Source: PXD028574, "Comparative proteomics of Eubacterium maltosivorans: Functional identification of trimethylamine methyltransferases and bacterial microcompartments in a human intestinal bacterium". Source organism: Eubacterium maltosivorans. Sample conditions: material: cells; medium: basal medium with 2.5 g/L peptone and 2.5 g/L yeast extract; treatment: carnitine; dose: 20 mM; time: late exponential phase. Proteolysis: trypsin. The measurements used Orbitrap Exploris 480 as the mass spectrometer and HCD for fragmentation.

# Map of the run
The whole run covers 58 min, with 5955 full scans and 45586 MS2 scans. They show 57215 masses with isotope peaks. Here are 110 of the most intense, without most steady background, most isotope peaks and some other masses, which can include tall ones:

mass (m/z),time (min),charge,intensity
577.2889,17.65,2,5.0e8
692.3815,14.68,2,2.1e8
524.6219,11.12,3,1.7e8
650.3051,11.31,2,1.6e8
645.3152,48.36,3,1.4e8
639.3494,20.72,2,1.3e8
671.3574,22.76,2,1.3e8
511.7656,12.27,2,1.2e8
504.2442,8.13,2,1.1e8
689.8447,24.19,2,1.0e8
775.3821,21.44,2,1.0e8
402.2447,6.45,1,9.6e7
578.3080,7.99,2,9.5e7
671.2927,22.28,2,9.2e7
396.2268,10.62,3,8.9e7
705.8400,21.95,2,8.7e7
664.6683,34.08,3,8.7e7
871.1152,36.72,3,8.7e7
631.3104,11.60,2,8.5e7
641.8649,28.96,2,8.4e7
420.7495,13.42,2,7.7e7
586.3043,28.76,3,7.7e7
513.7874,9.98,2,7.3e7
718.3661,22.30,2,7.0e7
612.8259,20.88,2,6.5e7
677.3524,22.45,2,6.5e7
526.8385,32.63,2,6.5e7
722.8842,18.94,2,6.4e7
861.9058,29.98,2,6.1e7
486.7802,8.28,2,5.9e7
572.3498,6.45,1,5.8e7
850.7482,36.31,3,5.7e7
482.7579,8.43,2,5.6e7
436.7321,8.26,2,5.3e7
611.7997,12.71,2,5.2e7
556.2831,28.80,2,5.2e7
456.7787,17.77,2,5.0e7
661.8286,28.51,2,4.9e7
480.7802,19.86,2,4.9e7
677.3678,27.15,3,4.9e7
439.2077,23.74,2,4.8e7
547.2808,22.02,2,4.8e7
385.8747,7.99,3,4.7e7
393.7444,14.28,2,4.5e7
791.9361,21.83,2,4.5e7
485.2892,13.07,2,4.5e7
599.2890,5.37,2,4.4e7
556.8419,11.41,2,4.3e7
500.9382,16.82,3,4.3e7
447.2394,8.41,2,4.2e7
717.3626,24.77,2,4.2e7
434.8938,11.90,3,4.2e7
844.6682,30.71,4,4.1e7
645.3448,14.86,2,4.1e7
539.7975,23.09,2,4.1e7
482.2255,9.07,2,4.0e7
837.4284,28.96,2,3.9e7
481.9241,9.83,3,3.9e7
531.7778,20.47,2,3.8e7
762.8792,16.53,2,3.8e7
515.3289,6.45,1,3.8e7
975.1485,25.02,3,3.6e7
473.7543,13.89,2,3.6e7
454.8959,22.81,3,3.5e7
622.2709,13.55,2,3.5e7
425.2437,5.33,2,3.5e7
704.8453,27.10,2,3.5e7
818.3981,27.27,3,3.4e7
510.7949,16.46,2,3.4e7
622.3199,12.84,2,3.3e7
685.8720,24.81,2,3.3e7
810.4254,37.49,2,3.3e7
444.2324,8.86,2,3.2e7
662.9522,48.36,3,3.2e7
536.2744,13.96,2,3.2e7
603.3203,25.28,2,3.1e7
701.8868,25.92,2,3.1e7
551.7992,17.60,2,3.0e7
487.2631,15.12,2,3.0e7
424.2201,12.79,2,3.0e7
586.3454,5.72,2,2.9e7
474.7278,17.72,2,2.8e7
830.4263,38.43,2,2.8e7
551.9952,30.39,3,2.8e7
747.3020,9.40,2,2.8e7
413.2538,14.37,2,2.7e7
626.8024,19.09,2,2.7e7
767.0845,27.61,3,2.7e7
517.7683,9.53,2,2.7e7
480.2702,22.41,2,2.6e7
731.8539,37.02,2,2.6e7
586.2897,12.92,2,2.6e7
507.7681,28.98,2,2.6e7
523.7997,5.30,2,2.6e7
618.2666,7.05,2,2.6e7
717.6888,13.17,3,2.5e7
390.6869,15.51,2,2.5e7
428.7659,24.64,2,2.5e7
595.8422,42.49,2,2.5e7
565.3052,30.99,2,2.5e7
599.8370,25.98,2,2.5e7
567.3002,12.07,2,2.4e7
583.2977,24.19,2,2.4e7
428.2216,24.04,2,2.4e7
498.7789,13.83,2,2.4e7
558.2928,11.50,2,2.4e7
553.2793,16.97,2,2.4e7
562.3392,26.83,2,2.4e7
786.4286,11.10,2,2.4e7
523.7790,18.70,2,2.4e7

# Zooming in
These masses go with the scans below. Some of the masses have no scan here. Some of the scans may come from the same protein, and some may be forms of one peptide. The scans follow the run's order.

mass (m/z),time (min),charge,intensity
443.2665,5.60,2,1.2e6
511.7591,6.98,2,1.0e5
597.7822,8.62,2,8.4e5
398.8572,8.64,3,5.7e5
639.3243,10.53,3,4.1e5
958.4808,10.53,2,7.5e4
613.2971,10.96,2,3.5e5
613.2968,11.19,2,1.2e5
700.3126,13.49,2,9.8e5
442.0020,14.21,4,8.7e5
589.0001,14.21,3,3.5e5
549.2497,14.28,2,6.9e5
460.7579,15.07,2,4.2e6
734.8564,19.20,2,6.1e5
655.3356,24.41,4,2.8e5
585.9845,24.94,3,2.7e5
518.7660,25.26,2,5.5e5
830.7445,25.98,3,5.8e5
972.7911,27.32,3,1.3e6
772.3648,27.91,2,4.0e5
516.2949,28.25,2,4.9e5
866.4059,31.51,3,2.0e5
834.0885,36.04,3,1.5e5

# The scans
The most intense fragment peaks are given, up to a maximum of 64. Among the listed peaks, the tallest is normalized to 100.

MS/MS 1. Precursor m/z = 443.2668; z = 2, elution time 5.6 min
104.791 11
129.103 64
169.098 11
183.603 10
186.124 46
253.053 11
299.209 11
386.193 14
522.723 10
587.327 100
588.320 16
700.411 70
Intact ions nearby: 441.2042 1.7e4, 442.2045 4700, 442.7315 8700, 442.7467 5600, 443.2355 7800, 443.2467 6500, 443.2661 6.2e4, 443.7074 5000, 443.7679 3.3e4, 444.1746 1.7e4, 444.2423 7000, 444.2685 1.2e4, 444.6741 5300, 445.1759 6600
Top candidate: GKIGAGINR
Confidence: highly likely
Peak labels: {"b2-NH3": 169.098, "b2": 186.124, "b3": 299.209, "y6": 587.327, "y7": 700.411}

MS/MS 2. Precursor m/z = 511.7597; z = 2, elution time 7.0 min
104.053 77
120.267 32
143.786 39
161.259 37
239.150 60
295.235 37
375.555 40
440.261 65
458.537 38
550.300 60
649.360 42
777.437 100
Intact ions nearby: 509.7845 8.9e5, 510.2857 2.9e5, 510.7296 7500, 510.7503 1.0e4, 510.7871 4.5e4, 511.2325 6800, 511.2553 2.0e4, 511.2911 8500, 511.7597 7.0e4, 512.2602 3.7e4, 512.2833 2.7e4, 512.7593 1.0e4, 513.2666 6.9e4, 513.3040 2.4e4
Top candidate: GGMGAVMGSKK
Confidence: highly likely
Peak labels: {"immonium M": 104.053, "y5": 550.300, "y6": 649.360, "y8": 777.437}

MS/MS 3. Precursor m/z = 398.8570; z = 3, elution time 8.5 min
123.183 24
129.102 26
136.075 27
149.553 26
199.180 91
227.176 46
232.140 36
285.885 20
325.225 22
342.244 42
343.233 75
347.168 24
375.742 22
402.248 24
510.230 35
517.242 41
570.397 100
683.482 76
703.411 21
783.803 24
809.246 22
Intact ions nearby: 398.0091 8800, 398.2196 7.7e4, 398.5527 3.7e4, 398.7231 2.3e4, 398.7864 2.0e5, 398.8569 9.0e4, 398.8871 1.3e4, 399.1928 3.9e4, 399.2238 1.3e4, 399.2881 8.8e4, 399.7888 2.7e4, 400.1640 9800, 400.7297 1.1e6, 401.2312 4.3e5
Top candidate: KQEMPAYDGR
Confidence: highly likely
Peak labels: {"immonium Y": 136.075, "y2": 232.140, "y3": 347.168, "y4": 510.230, "b4": 517.242}

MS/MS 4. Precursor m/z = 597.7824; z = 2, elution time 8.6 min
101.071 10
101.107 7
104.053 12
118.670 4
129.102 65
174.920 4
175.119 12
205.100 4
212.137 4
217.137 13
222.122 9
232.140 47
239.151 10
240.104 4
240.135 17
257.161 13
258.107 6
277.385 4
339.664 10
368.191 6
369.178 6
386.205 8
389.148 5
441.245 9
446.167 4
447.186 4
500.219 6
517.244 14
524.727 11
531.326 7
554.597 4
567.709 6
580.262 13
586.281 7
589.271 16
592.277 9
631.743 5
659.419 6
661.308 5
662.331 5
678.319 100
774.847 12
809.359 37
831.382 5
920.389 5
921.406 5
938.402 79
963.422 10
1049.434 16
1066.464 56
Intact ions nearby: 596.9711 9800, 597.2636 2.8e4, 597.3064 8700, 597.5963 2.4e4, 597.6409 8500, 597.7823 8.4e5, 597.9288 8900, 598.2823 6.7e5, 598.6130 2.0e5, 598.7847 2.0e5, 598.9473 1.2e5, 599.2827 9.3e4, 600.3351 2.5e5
Top candidate: KQEMPAYDGR
Confidence: almost certain
Peak labels: {"immonium Q": 101.071, "a1": 101.107, "immonium M": 104.053, "y1": 175.119, "y2": 232.140, "b2-H2O": 239.151, "b2-NH3": 240.135, "b2": 257.161, "QE internal": 258.107, "y6++": 339.664, "b3-H2O": 368.191, "b3-NH3": 369.178, "b3": 386.205, "QEM internal": 389.148, "PAYD internal": 447.186, "b4-NH3": 500.219, "b4": 517.244, "y9-H2O++": 524.727, "prec-NH3++": 589.271, "y6": 678.319, "y7": 809.359, "y8-H2O": 920.389, "y8": 938.402, "b8": 963.422, "y9-NH3": 1049.434, "y9": 1066.464}

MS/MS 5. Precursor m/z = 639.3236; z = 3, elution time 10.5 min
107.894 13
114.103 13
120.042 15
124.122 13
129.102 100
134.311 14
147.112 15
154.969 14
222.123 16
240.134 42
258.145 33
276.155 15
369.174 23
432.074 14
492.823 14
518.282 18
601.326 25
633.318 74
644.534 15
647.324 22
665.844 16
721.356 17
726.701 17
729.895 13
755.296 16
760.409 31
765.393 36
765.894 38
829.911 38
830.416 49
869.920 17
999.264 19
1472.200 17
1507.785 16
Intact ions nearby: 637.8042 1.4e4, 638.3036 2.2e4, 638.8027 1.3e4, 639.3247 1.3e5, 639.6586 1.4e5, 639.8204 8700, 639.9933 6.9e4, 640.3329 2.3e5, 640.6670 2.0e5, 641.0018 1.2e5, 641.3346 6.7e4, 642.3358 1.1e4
Top candidate: EKEAQEAQNKIELEEK
Confidence: almost certain
Peak labels: {"y1-H2O": 129.102, "y1": 147.112, "b2-H2O": 240.134, "b2": 258.145, "y2": 276.155, "b3-H2O": 369.174, "y4": 518.282, "y10++": 601.326, "prec-H2O+++": 633.318, "y5": 647.324, "y11++": 665.844, "y12-NH3++": 721.356, "y6": 760.409, "y13++": 765.393, "y13++ M+1": 765.894, "y14++": 829.911, "y14++ M+1": 830.416}

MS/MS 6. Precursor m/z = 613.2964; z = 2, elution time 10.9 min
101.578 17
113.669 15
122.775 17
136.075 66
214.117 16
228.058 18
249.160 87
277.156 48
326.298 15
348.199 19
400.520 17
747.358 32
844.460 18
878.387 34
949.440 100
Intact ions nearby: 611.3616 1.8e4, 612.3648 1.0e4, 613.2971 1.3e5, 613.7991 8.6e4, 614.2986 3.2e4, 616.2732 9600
Top candidate: YLAMDEAERK
Confidence: highly likely
Peak labels: {"immonium Y": 136.075, "a2": 249.160, "b2": 277.156, "y6": 747.358, "y7": 878.387, "y8": 949.440}

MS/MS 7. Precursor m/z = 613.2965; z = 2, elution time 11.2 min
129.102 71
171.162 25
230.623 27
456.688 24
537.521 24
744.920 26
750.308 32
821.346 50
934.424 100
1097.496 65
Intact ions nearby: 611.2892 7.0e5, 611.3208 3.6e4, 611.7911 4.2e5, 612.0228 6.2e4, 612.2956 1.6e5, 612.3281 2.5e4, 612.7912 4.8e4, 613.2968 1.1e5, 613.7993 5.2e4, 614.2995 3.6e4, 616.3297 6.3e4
Top candidate: KYLAMDEAER
Confidence: highly likely
Peak labels: {"y6": 750.308, "y7": 821.346, "y8": 934.424, "y9": 1097.496}

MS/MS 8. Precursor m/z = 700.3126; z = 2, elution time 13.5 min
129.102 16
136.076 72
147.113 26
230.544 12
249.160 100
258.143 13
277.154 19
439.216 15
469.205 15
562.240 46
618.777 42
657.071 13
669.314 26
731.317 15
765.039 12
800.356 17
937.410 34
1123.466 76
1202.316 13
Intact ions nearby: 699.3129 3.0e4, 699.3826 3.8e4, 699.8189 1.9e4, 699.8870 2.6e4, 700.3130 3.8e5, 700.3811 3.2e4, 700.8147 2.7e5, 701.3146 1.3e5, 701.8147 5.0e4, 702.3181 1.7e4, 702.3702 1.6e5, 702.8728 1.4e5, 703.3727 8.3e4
Top candidate: YIGEHMTEYEK
Confidence: almost certain
Peak labels: {"y1-H2O": 129.102, "immonium Y": 136.076, "y1": 147.113, "a2": 249.160, "y2-H2O": 258.143, "b2": 277.154, "y3": 439.216, "y7++": 469.205, "y9++": 562.240, "y10++": 618.777, "y5": 669.314, "b6": 731.317, "y6": 800.356, "y7": 937.410, "y9": 1123.466}

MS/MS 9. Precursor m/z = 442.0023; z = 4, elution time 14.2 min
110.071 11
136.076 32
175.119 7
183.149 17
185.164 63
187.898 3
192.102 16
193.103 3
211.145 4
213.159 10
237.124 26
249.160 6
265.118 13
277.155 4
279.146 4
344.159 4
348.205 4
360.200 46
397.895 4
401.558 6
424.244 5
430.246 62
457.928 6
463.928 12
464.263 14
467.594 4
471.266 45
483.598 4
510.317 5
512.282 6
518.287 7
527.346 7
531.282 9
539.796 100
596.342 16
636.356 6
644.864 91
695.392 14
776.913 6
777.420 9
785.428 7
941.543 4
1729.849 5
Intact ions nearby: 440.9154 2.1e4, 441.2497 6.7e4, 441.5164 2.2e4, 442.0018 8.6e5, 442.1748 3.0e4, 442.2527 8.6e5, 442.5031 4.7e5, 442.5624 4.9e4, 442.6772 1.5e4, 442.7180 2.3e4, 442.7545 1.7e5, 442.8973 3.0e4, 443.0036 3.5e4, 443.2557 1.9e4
Top candidate: VIYTPIHGSGNVPVRR
Confidence: almost certain
Peak labels: {"immonium H": 110.071, "immonium Y": 136.076, "y1": 175.119, "PI-CO internal": 183.149, "a2": 185.164, "PI internal": 211.145, "b2": 213.159, "YT-CO internal": 237.124, "IY-CO internal": 249.160, "YT internal": 265.118, "IY internal": 277.155, "PIH internal": 348.205, "y10+++": 360.200, "y11+++": 397.895, "y12+++": 430.246, "y13+++": 463.928, "y13+++ M+1": 464.263, "y9++": 471.266, "y4-NH3": 510.317, "y14+++": 518.287, "y4": 527.346, "y10-NH3++": 531.282, "y10++": 539.796, "y11++": 596.342, "y12-NH3++": 636.356, "y12++": 644.864, "y13++": 695.392, "y14++": 776.913, "y14++ M+1": 777.420}

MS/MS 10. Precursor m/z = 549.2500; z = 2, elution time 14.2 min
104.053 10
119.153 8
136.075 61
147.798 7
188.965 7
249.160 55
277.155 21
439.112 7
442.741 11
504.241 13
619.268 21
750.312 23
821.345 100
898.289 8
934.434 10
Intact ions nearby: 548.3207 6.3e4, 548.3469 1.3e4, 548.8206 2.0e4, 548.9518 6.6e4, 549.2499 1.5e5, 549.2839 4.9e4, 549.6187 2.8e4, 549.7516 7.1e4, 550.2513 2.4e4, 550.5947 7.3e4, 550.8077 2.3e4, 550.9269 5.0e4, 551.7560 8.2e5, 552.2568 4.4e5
Relative to scan 6, this peptide measures about 128.09 Da lighter. Recurring here: scan 6's b2. Moved by the same mass: scan 6's y6 to 619.268 (y5 here), y7 to 750.312 (y6 here), y8 to 821.345 (y7 here).
Top candidate: YLAMDEAER
Confidence: almost certain
Peak labels: {"immonium M": 104.053, "immonium Y": 136.075, "a2": 249.160, "b2": 277.155, "y4": 504.241, "y5": 619.268, "y6": 750.312, "y7": 821.345, "y8": 934.434}

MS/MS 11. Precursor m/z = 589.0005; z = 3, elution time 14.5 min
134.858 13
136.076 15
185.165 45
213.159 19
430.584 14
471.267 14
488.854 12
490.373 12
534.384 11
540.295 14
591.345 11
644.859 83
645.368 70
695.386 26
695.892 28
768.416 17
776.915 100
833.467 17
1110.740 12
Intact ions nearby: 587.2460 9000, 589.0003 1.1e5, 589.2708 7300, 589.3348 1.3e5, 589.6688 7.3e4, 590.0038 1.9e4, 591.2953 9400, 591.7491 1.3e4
The same neutral mass as scan 9, at another charge and at about the same time. Recurring here: that scan's b2, y9++, y12++, y13++ and y14++.
Top candidate: VIYTPIHGSGNVPVRR
Confidence: highly likely
Peak labels: {"immonium Y": 136.076, "a2": 185.165, "b2": 213.159, "y9++": 471.267, "y12++": 644.859, "y13++": 695.386, "y13++ M+1": 695.892, "y14-NH3++": 768.416, "y14++": 776.915, "y15++": 833.467}

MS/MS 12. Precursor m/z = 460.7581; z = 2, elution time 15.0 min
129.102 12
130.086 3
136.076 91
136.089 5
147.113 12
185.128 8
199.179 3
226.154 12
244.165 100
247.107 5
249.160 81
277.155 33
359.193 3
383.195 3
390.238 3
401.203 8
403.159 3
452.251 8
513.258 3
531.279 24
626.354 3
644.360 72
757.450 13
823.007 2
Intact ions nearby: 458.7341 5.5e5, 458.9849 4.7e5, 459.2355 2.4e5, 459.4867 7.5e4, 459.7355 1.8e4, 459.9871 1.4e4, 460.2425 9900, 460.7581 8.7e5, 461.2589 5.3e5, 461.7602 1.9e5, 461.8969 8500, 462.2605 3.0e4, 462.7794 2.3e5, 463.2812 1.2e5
Top candidate: YLLATDPK
Confidence: almost certain
Peak labels: {"y1-H2O": 129.102, "y1-NH3": 130.086, "immonium Y": 136.076, "y1": 147.113, "LA internal": 185.128, "y2-H2O": 226.154, "y2": 244.165, "a2": 249.160, "b2": 277.155, "y3": 359.193, "b3": 390.238, "LATD internal": 401.203, "y5": 531.279, "y6-H2O": 626.354, "y6": 644.360, "y7": 757.450}

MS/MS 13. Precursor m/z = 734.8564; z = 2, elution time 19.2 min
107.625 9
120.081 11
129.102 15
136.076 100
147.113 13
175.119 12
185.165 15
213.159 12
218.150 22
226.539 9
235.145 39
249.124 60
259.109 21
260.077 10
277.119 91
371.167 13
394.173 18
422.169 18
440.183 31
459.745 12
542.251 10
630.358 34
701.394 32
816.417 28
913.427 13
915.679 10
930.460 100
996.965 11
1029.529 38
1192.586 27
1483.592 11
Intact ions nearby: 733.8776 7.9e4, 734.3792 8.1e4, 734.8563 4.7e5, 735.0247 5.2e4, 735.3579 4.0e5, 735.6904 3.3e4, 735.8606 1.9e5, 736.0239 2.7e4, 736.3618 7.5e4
Top candidate: EFYVNDAGNQIAK
Confidence: almost certain
Peak labels: {"immonium F": 120.081, "y1-H2O": 129.102, "immonium Y": 136.076, "y1": 147.113, "y2": 218.150, "a2": 249.124, "b2-H2O": 259.109, "b2": 277.119, "AGNQ internal": 371.167, "b3-H2O": 422.169, "b3": 440.183, "y6": 630.358, "y7": 701.394, "y8": 816.417, "y9-NH3": 913.427, "y9": 930.460, "y10": 1029.529, "y11": 1192.586}

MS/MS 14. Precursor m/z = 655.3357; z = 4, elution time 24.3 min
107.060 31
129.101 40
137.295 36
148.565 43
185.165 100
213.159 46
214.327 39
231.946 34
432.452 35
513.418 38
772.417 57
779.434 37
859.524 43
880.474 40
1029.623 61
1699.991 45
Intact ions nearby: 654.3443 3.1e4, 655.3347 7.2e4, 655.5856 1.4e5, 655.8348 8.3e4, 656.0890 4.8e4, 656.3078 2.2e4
Top candidate: VLTDENSTNTGDNEVGIIDDLKKK
Confidence: about even
Peak labels: {"y1-H2O": 129.101, "a2": 185.165, "b2": 213.159, "y14++": 772.417, "y7": 859.524, "y9": 1029.623}

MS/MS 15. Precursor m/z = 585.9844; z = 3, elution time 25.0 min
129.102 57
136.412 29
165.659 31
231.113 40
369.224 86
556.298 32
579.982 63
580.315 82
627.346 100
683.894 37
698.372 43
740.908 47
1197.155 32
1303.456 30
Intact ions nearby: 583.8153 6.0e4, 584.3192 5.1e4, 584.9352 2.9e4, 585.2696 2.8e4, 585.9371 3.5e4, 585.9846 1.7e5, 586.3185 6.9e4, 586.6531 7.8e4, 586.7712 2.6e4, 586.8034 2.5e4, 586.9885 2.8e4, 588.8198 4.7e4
Top candidate: QFNIAAGVEKDTLPPR
Confidence: highly likely
Peak labels: {"y3": 369.224, "prec-H2O+++": 579.982, "prec-NH3+++": 580.315, "y12++": 627.346, "y13++": 683.894, "y6": 698.372, "y14++": 740.908}

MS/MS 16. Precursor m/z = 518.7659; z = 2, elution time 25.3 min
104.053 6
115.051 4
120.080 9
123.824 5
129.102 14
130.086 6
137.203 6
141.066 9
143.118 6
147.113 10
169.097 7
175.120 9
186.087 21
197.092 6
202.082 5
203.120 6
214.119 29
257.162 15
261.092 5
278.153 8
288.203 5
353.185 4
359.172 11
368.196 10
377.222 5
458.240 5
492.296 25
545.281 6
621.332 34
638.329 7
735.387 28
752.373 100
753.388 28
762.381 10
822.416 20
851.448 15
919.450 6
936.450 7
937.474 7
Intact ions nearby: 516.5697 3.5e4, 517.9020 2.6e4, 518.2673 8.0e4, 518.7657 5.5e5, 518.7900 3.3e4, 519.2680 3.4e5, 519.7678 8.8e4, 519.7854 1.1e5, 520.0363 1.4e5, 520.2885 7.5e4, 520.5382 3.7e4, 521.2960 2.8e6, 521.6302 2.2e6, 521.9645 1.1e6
Top candidate: GGAVMEFGLR
Confidence: almost certain
Peak labels: {"immonium M": 104.053, "b2": 115.051, "immonium F": 120.080, "y1": 175.120, "b3": 186.087, "ME internal": 261.092, "y2": 288.203, "y4": 492.296, "y5": 621.332, "y6": 752.373, "y7": 851.448}

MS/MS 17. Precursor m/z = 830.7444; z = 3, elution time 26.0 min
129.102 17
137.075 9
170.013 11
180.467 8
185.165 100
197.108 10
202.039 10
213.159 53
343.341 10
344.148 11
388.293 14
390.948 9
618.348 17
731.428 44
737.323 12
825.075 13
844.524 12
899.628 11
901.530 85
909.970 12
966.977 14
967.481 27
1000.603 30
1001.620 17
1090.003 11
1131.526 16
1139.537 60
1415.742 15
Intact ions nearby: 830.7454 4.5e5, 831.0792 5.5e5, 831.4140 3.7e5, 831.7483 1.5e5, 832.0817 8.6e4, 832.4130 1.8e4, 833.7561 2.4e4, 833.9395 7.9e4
Top candidate: VLTDENSTNTGDNEVGIIDDLKK
Confidence: highly likely
Peak labels: {"y1-H2O": 129.102, "a2": 185.165, "b2": 213.159, "IDD internal": 344.148, "y3": 388.293, "y5": 618.348, "y6": 731.428, "prec-NH3+++": 825.075, "y7": 844.524, "y8": 901.530, "y17++": 909.970, "y18++": 966.977, "y18++ M+1": 967.481, "y9": 1000.603, "y21++": 1139.537, "y13": 1415.742}

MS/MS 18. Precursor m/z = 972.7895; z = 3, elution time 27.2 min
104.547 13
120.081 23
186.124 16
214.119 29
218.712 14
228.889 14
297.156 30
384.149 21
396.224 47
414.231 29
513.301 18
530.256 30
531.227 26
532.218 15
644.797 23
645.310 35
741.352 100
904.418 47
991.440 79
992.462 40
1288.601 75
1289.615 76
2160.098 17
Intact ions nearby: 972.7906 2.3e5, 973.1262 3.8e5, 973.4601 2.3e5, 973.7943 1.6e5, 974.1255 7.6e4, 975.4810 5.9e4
Top candidate: NVTVVAEQEQPDGNFPTVSYPNPEER
Confidence: highly likely
Peak labels: {"immonium F": 120.081, "a2": 186.124, "b2": 214.119, "b3-H2O": 297.156, "PDGN internal": 384.149, "b4-H2O": 396.224, "b4": 414.231, "b5": 513.301, "y4": 530.256, "y6": 741.352, "y7": 904.418, "y8": 991.440, "y11": 1288.601, "y11 M+1": 1289.615}

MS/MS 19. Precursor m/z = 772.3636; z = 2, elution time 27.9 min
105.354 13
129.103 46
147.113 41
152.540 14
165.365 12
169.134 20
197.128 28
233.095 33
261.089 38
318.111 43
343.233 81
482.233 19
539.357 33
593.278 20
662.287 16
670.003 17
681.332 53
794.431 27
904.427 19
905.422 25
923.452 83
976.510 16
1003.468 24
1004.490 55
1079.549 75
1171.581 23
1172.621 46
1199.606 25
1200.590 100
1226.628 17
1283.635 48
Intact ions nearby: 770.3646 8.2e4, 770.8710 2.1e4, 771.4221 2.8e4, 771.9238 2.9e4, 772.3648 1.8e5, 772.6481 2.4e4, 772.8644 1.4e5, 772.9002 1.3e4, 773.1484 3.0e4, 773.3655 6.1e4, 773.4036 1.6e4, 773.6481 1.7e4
Top candidate: MEGFGVELAQGSYR
Confidence: almost certain
Peak labels: {"a2": 233.095, "b2": 261.089, "b3": 318.111, "y4": 482.233, "y5-NH3": 593.278, "y6": 681.332, "y8": 923.452, "y10": 1079.549, "y11": 1226.628, "y12": 1283.635}

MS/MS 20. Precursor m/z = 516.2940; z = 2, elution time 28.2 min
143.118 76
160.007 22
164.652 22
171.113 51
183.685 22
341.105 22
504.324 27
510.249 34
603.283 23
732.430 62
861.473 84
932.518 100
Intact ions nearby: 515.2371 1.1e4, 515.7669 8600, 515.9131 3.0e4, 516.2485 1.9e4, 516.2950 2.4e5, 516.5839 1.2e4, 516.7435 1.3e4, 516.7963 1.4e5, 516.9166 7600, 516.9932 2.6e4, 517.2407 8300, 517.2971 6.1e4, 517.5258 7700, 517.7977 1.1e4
Top candidate: VAELDIMLK
Confidence: almost certain
Peak labels: {"a2": 143.118, "b2": 171.113, "y4": 504.324, "b5-H2O": 510.249, "y6": 732.430, "y7": 861.473, "y8": 932.518}

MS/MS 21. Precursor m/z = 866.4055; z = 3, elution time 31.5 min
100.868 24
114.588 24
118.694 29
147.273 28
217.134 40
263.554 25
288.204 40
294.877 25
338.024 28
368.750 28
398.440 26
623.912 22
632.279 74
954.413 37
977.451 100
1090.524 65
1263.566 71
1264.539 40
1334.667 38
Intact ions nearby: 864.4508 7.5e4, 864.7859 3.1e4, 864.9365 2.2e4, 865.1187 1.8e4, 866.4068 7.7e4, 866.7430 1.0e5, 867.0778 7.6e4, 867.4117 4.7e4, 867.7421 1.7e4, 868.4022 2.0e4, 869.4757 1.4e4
Top candidate: FRQLMGEDIPFPEDGYQGNDIR
Confidence: about even
Peak labels: {"y2": 288.204, "y11++": 632.279, "b8": 977.451, "b9": 1090.524, "y11": 1263.566, "b11": 1334.667}

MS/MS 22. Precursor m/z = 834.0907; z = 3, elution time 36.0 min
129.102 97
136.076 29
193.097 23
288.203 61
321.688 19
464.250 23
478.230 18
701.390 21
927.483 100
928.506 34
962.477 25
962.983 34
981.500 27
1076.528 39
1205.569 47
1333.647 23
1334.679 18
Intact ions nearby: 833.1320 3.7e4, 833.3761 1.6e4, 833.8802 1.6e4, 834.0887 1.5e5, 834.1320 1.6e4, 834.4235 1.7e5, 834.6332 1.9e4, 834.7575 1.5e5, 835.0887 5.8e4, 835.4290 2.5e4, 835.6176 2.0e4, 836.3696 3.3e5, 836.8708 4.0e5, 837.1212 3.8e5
Top candidate: GYKEVYQLWKDYPELNADLR
Confidence: highly likely
Peak labels: {"immonium Y": 136.076, "a2": 193.097, "y2": 288.203, "y8++": 464.250, "b4": 478.230, "y6": 701.390, "y8": 927.483, "y15++": 962.477, "y15++ M+1": 962.983, "b8": 981.500, "y17++": 1076.528, "y10": 1205.569, "y11": 1333.647}

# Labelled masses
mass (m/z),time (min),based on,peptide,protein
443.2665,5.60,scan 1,GKIGAGINR,Phosphoglucomutase (A0A4P9C8Q9)
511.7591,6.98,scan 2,GGMGAVMGSKK,Aldehyde ferredoxin oxidoreductase (A0A4P9C438)
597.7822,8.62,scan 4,KQEMPAYDGR,Aldehyde ferredoxin oxidoreductase (A0A4P9C438)
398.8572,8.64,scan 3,KQEMPAYDGR,Aldehyde ferredoxin oxidoreductase (A0A4P9C438)
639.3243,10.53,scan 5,EKEAQEAQNKIELEEK,Colicin import membrane protein (A0A4P9C8M1)
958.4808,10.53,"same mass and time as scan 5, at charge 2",EKEAQEAQNKIELEEK,Colicin import membrane protein (A0A4P9C8M1)
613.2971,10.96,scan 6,YLAMDEAERK,argS
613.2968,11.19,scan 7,KYLAMDEAER,argS
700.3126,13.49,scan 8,YIGEHMTEYEK,Phosphoglucomutase (A0A4P9C8Q9)
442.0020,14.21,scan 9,VIYTPIHGSGNVPVRR,Phosphoglucomutase (A0A4P9C8Q9)
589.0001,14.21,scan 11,VIYTPIHGSGNVPVRR,Phosphoglucomutase (A0A4P9C8Q9)
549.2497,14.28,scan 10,YLAMDEAER,argS
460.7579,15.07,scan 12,YLLATDPK,Phosphoglucomutase (A0A4P9C8Q9)
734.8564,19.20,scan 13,EFYVNDAGNQIAK,argS
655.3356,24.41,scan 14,VLTDENSTNTGDNEVGIIDDLKKK (uncertain),"Colicin import membrane protein (A0A4P9C8M1), if the peptide is right"
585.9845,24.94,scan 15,QFNIAAGVEKDTLPPR,Aldehyde ferredoxin oxidoreductase (A0A4P9C438)
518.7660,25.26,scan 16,GGAVMEFGLR,Nicotinate phosphoribosyltransferase (A0A4P9C8G3)
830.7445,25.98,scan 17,VLTDENSTNTGDNEVGIIDDLKK,Colicin import membrane protein (A0A4P9C8M1)
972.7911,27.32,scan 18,NVTVVAEQEQPDGNFPTVSYPNPEER,Phosphoglucomutase (A0A4P9C8Q9)
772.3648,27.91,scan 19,MEGFGVELAQGSYR,Aldehyde ferredoxin oxidoreductase (A0A4P9C438)
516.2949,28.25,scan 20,VAELDIMLK,Aldehyde ferredoxin oxidoreductase (A0A4P9C438)
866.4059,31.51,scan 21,FRQLMGEDIPFPEDGYQGNDIR (uncertain),"argS, if the peptide is right"
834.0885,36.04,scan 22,GYKEVYQLWKDYPELNADLR,Phosphoglucomutase (A0A4P9C8Q9)

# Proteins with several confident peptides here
- Scans 1, 8, 9, 11, 12, 18 and 22: 6 peptides of Phosphoglucomutase (CPZ25_010905, A0A4P9C8Q9). These scans cover residues 2-21, 50-58, 74-81, 228-243, 252-277 and 375-385 of its 567 residues.
- Scans 2, 3, 4, 15, 19 and 20: 5 peptides of Aldehyde ferredoxin oxidoreductase (CPZ25_002030, A0A4P9C438). These scans cover residues 186-196, 393-406, 422-431, 536-551 and 566-574 of its 598 residues.
- Scans 5 and 17: 2 peptides of Colicin import membrane protein (CPZ25_010640, A0A4P9C8M1). These scans cover residues 28-50 and 285-300 of its 320 residues. Scan 14 may belong here too.
- Scans 6, 7, 10 and 13: 4 peptides of Arginine--tRNA ligase (argS, A0A4P9CDE5). These scans cover residues 170-182 and 230-240 of its 564 residues. Scan 21 may belong here too.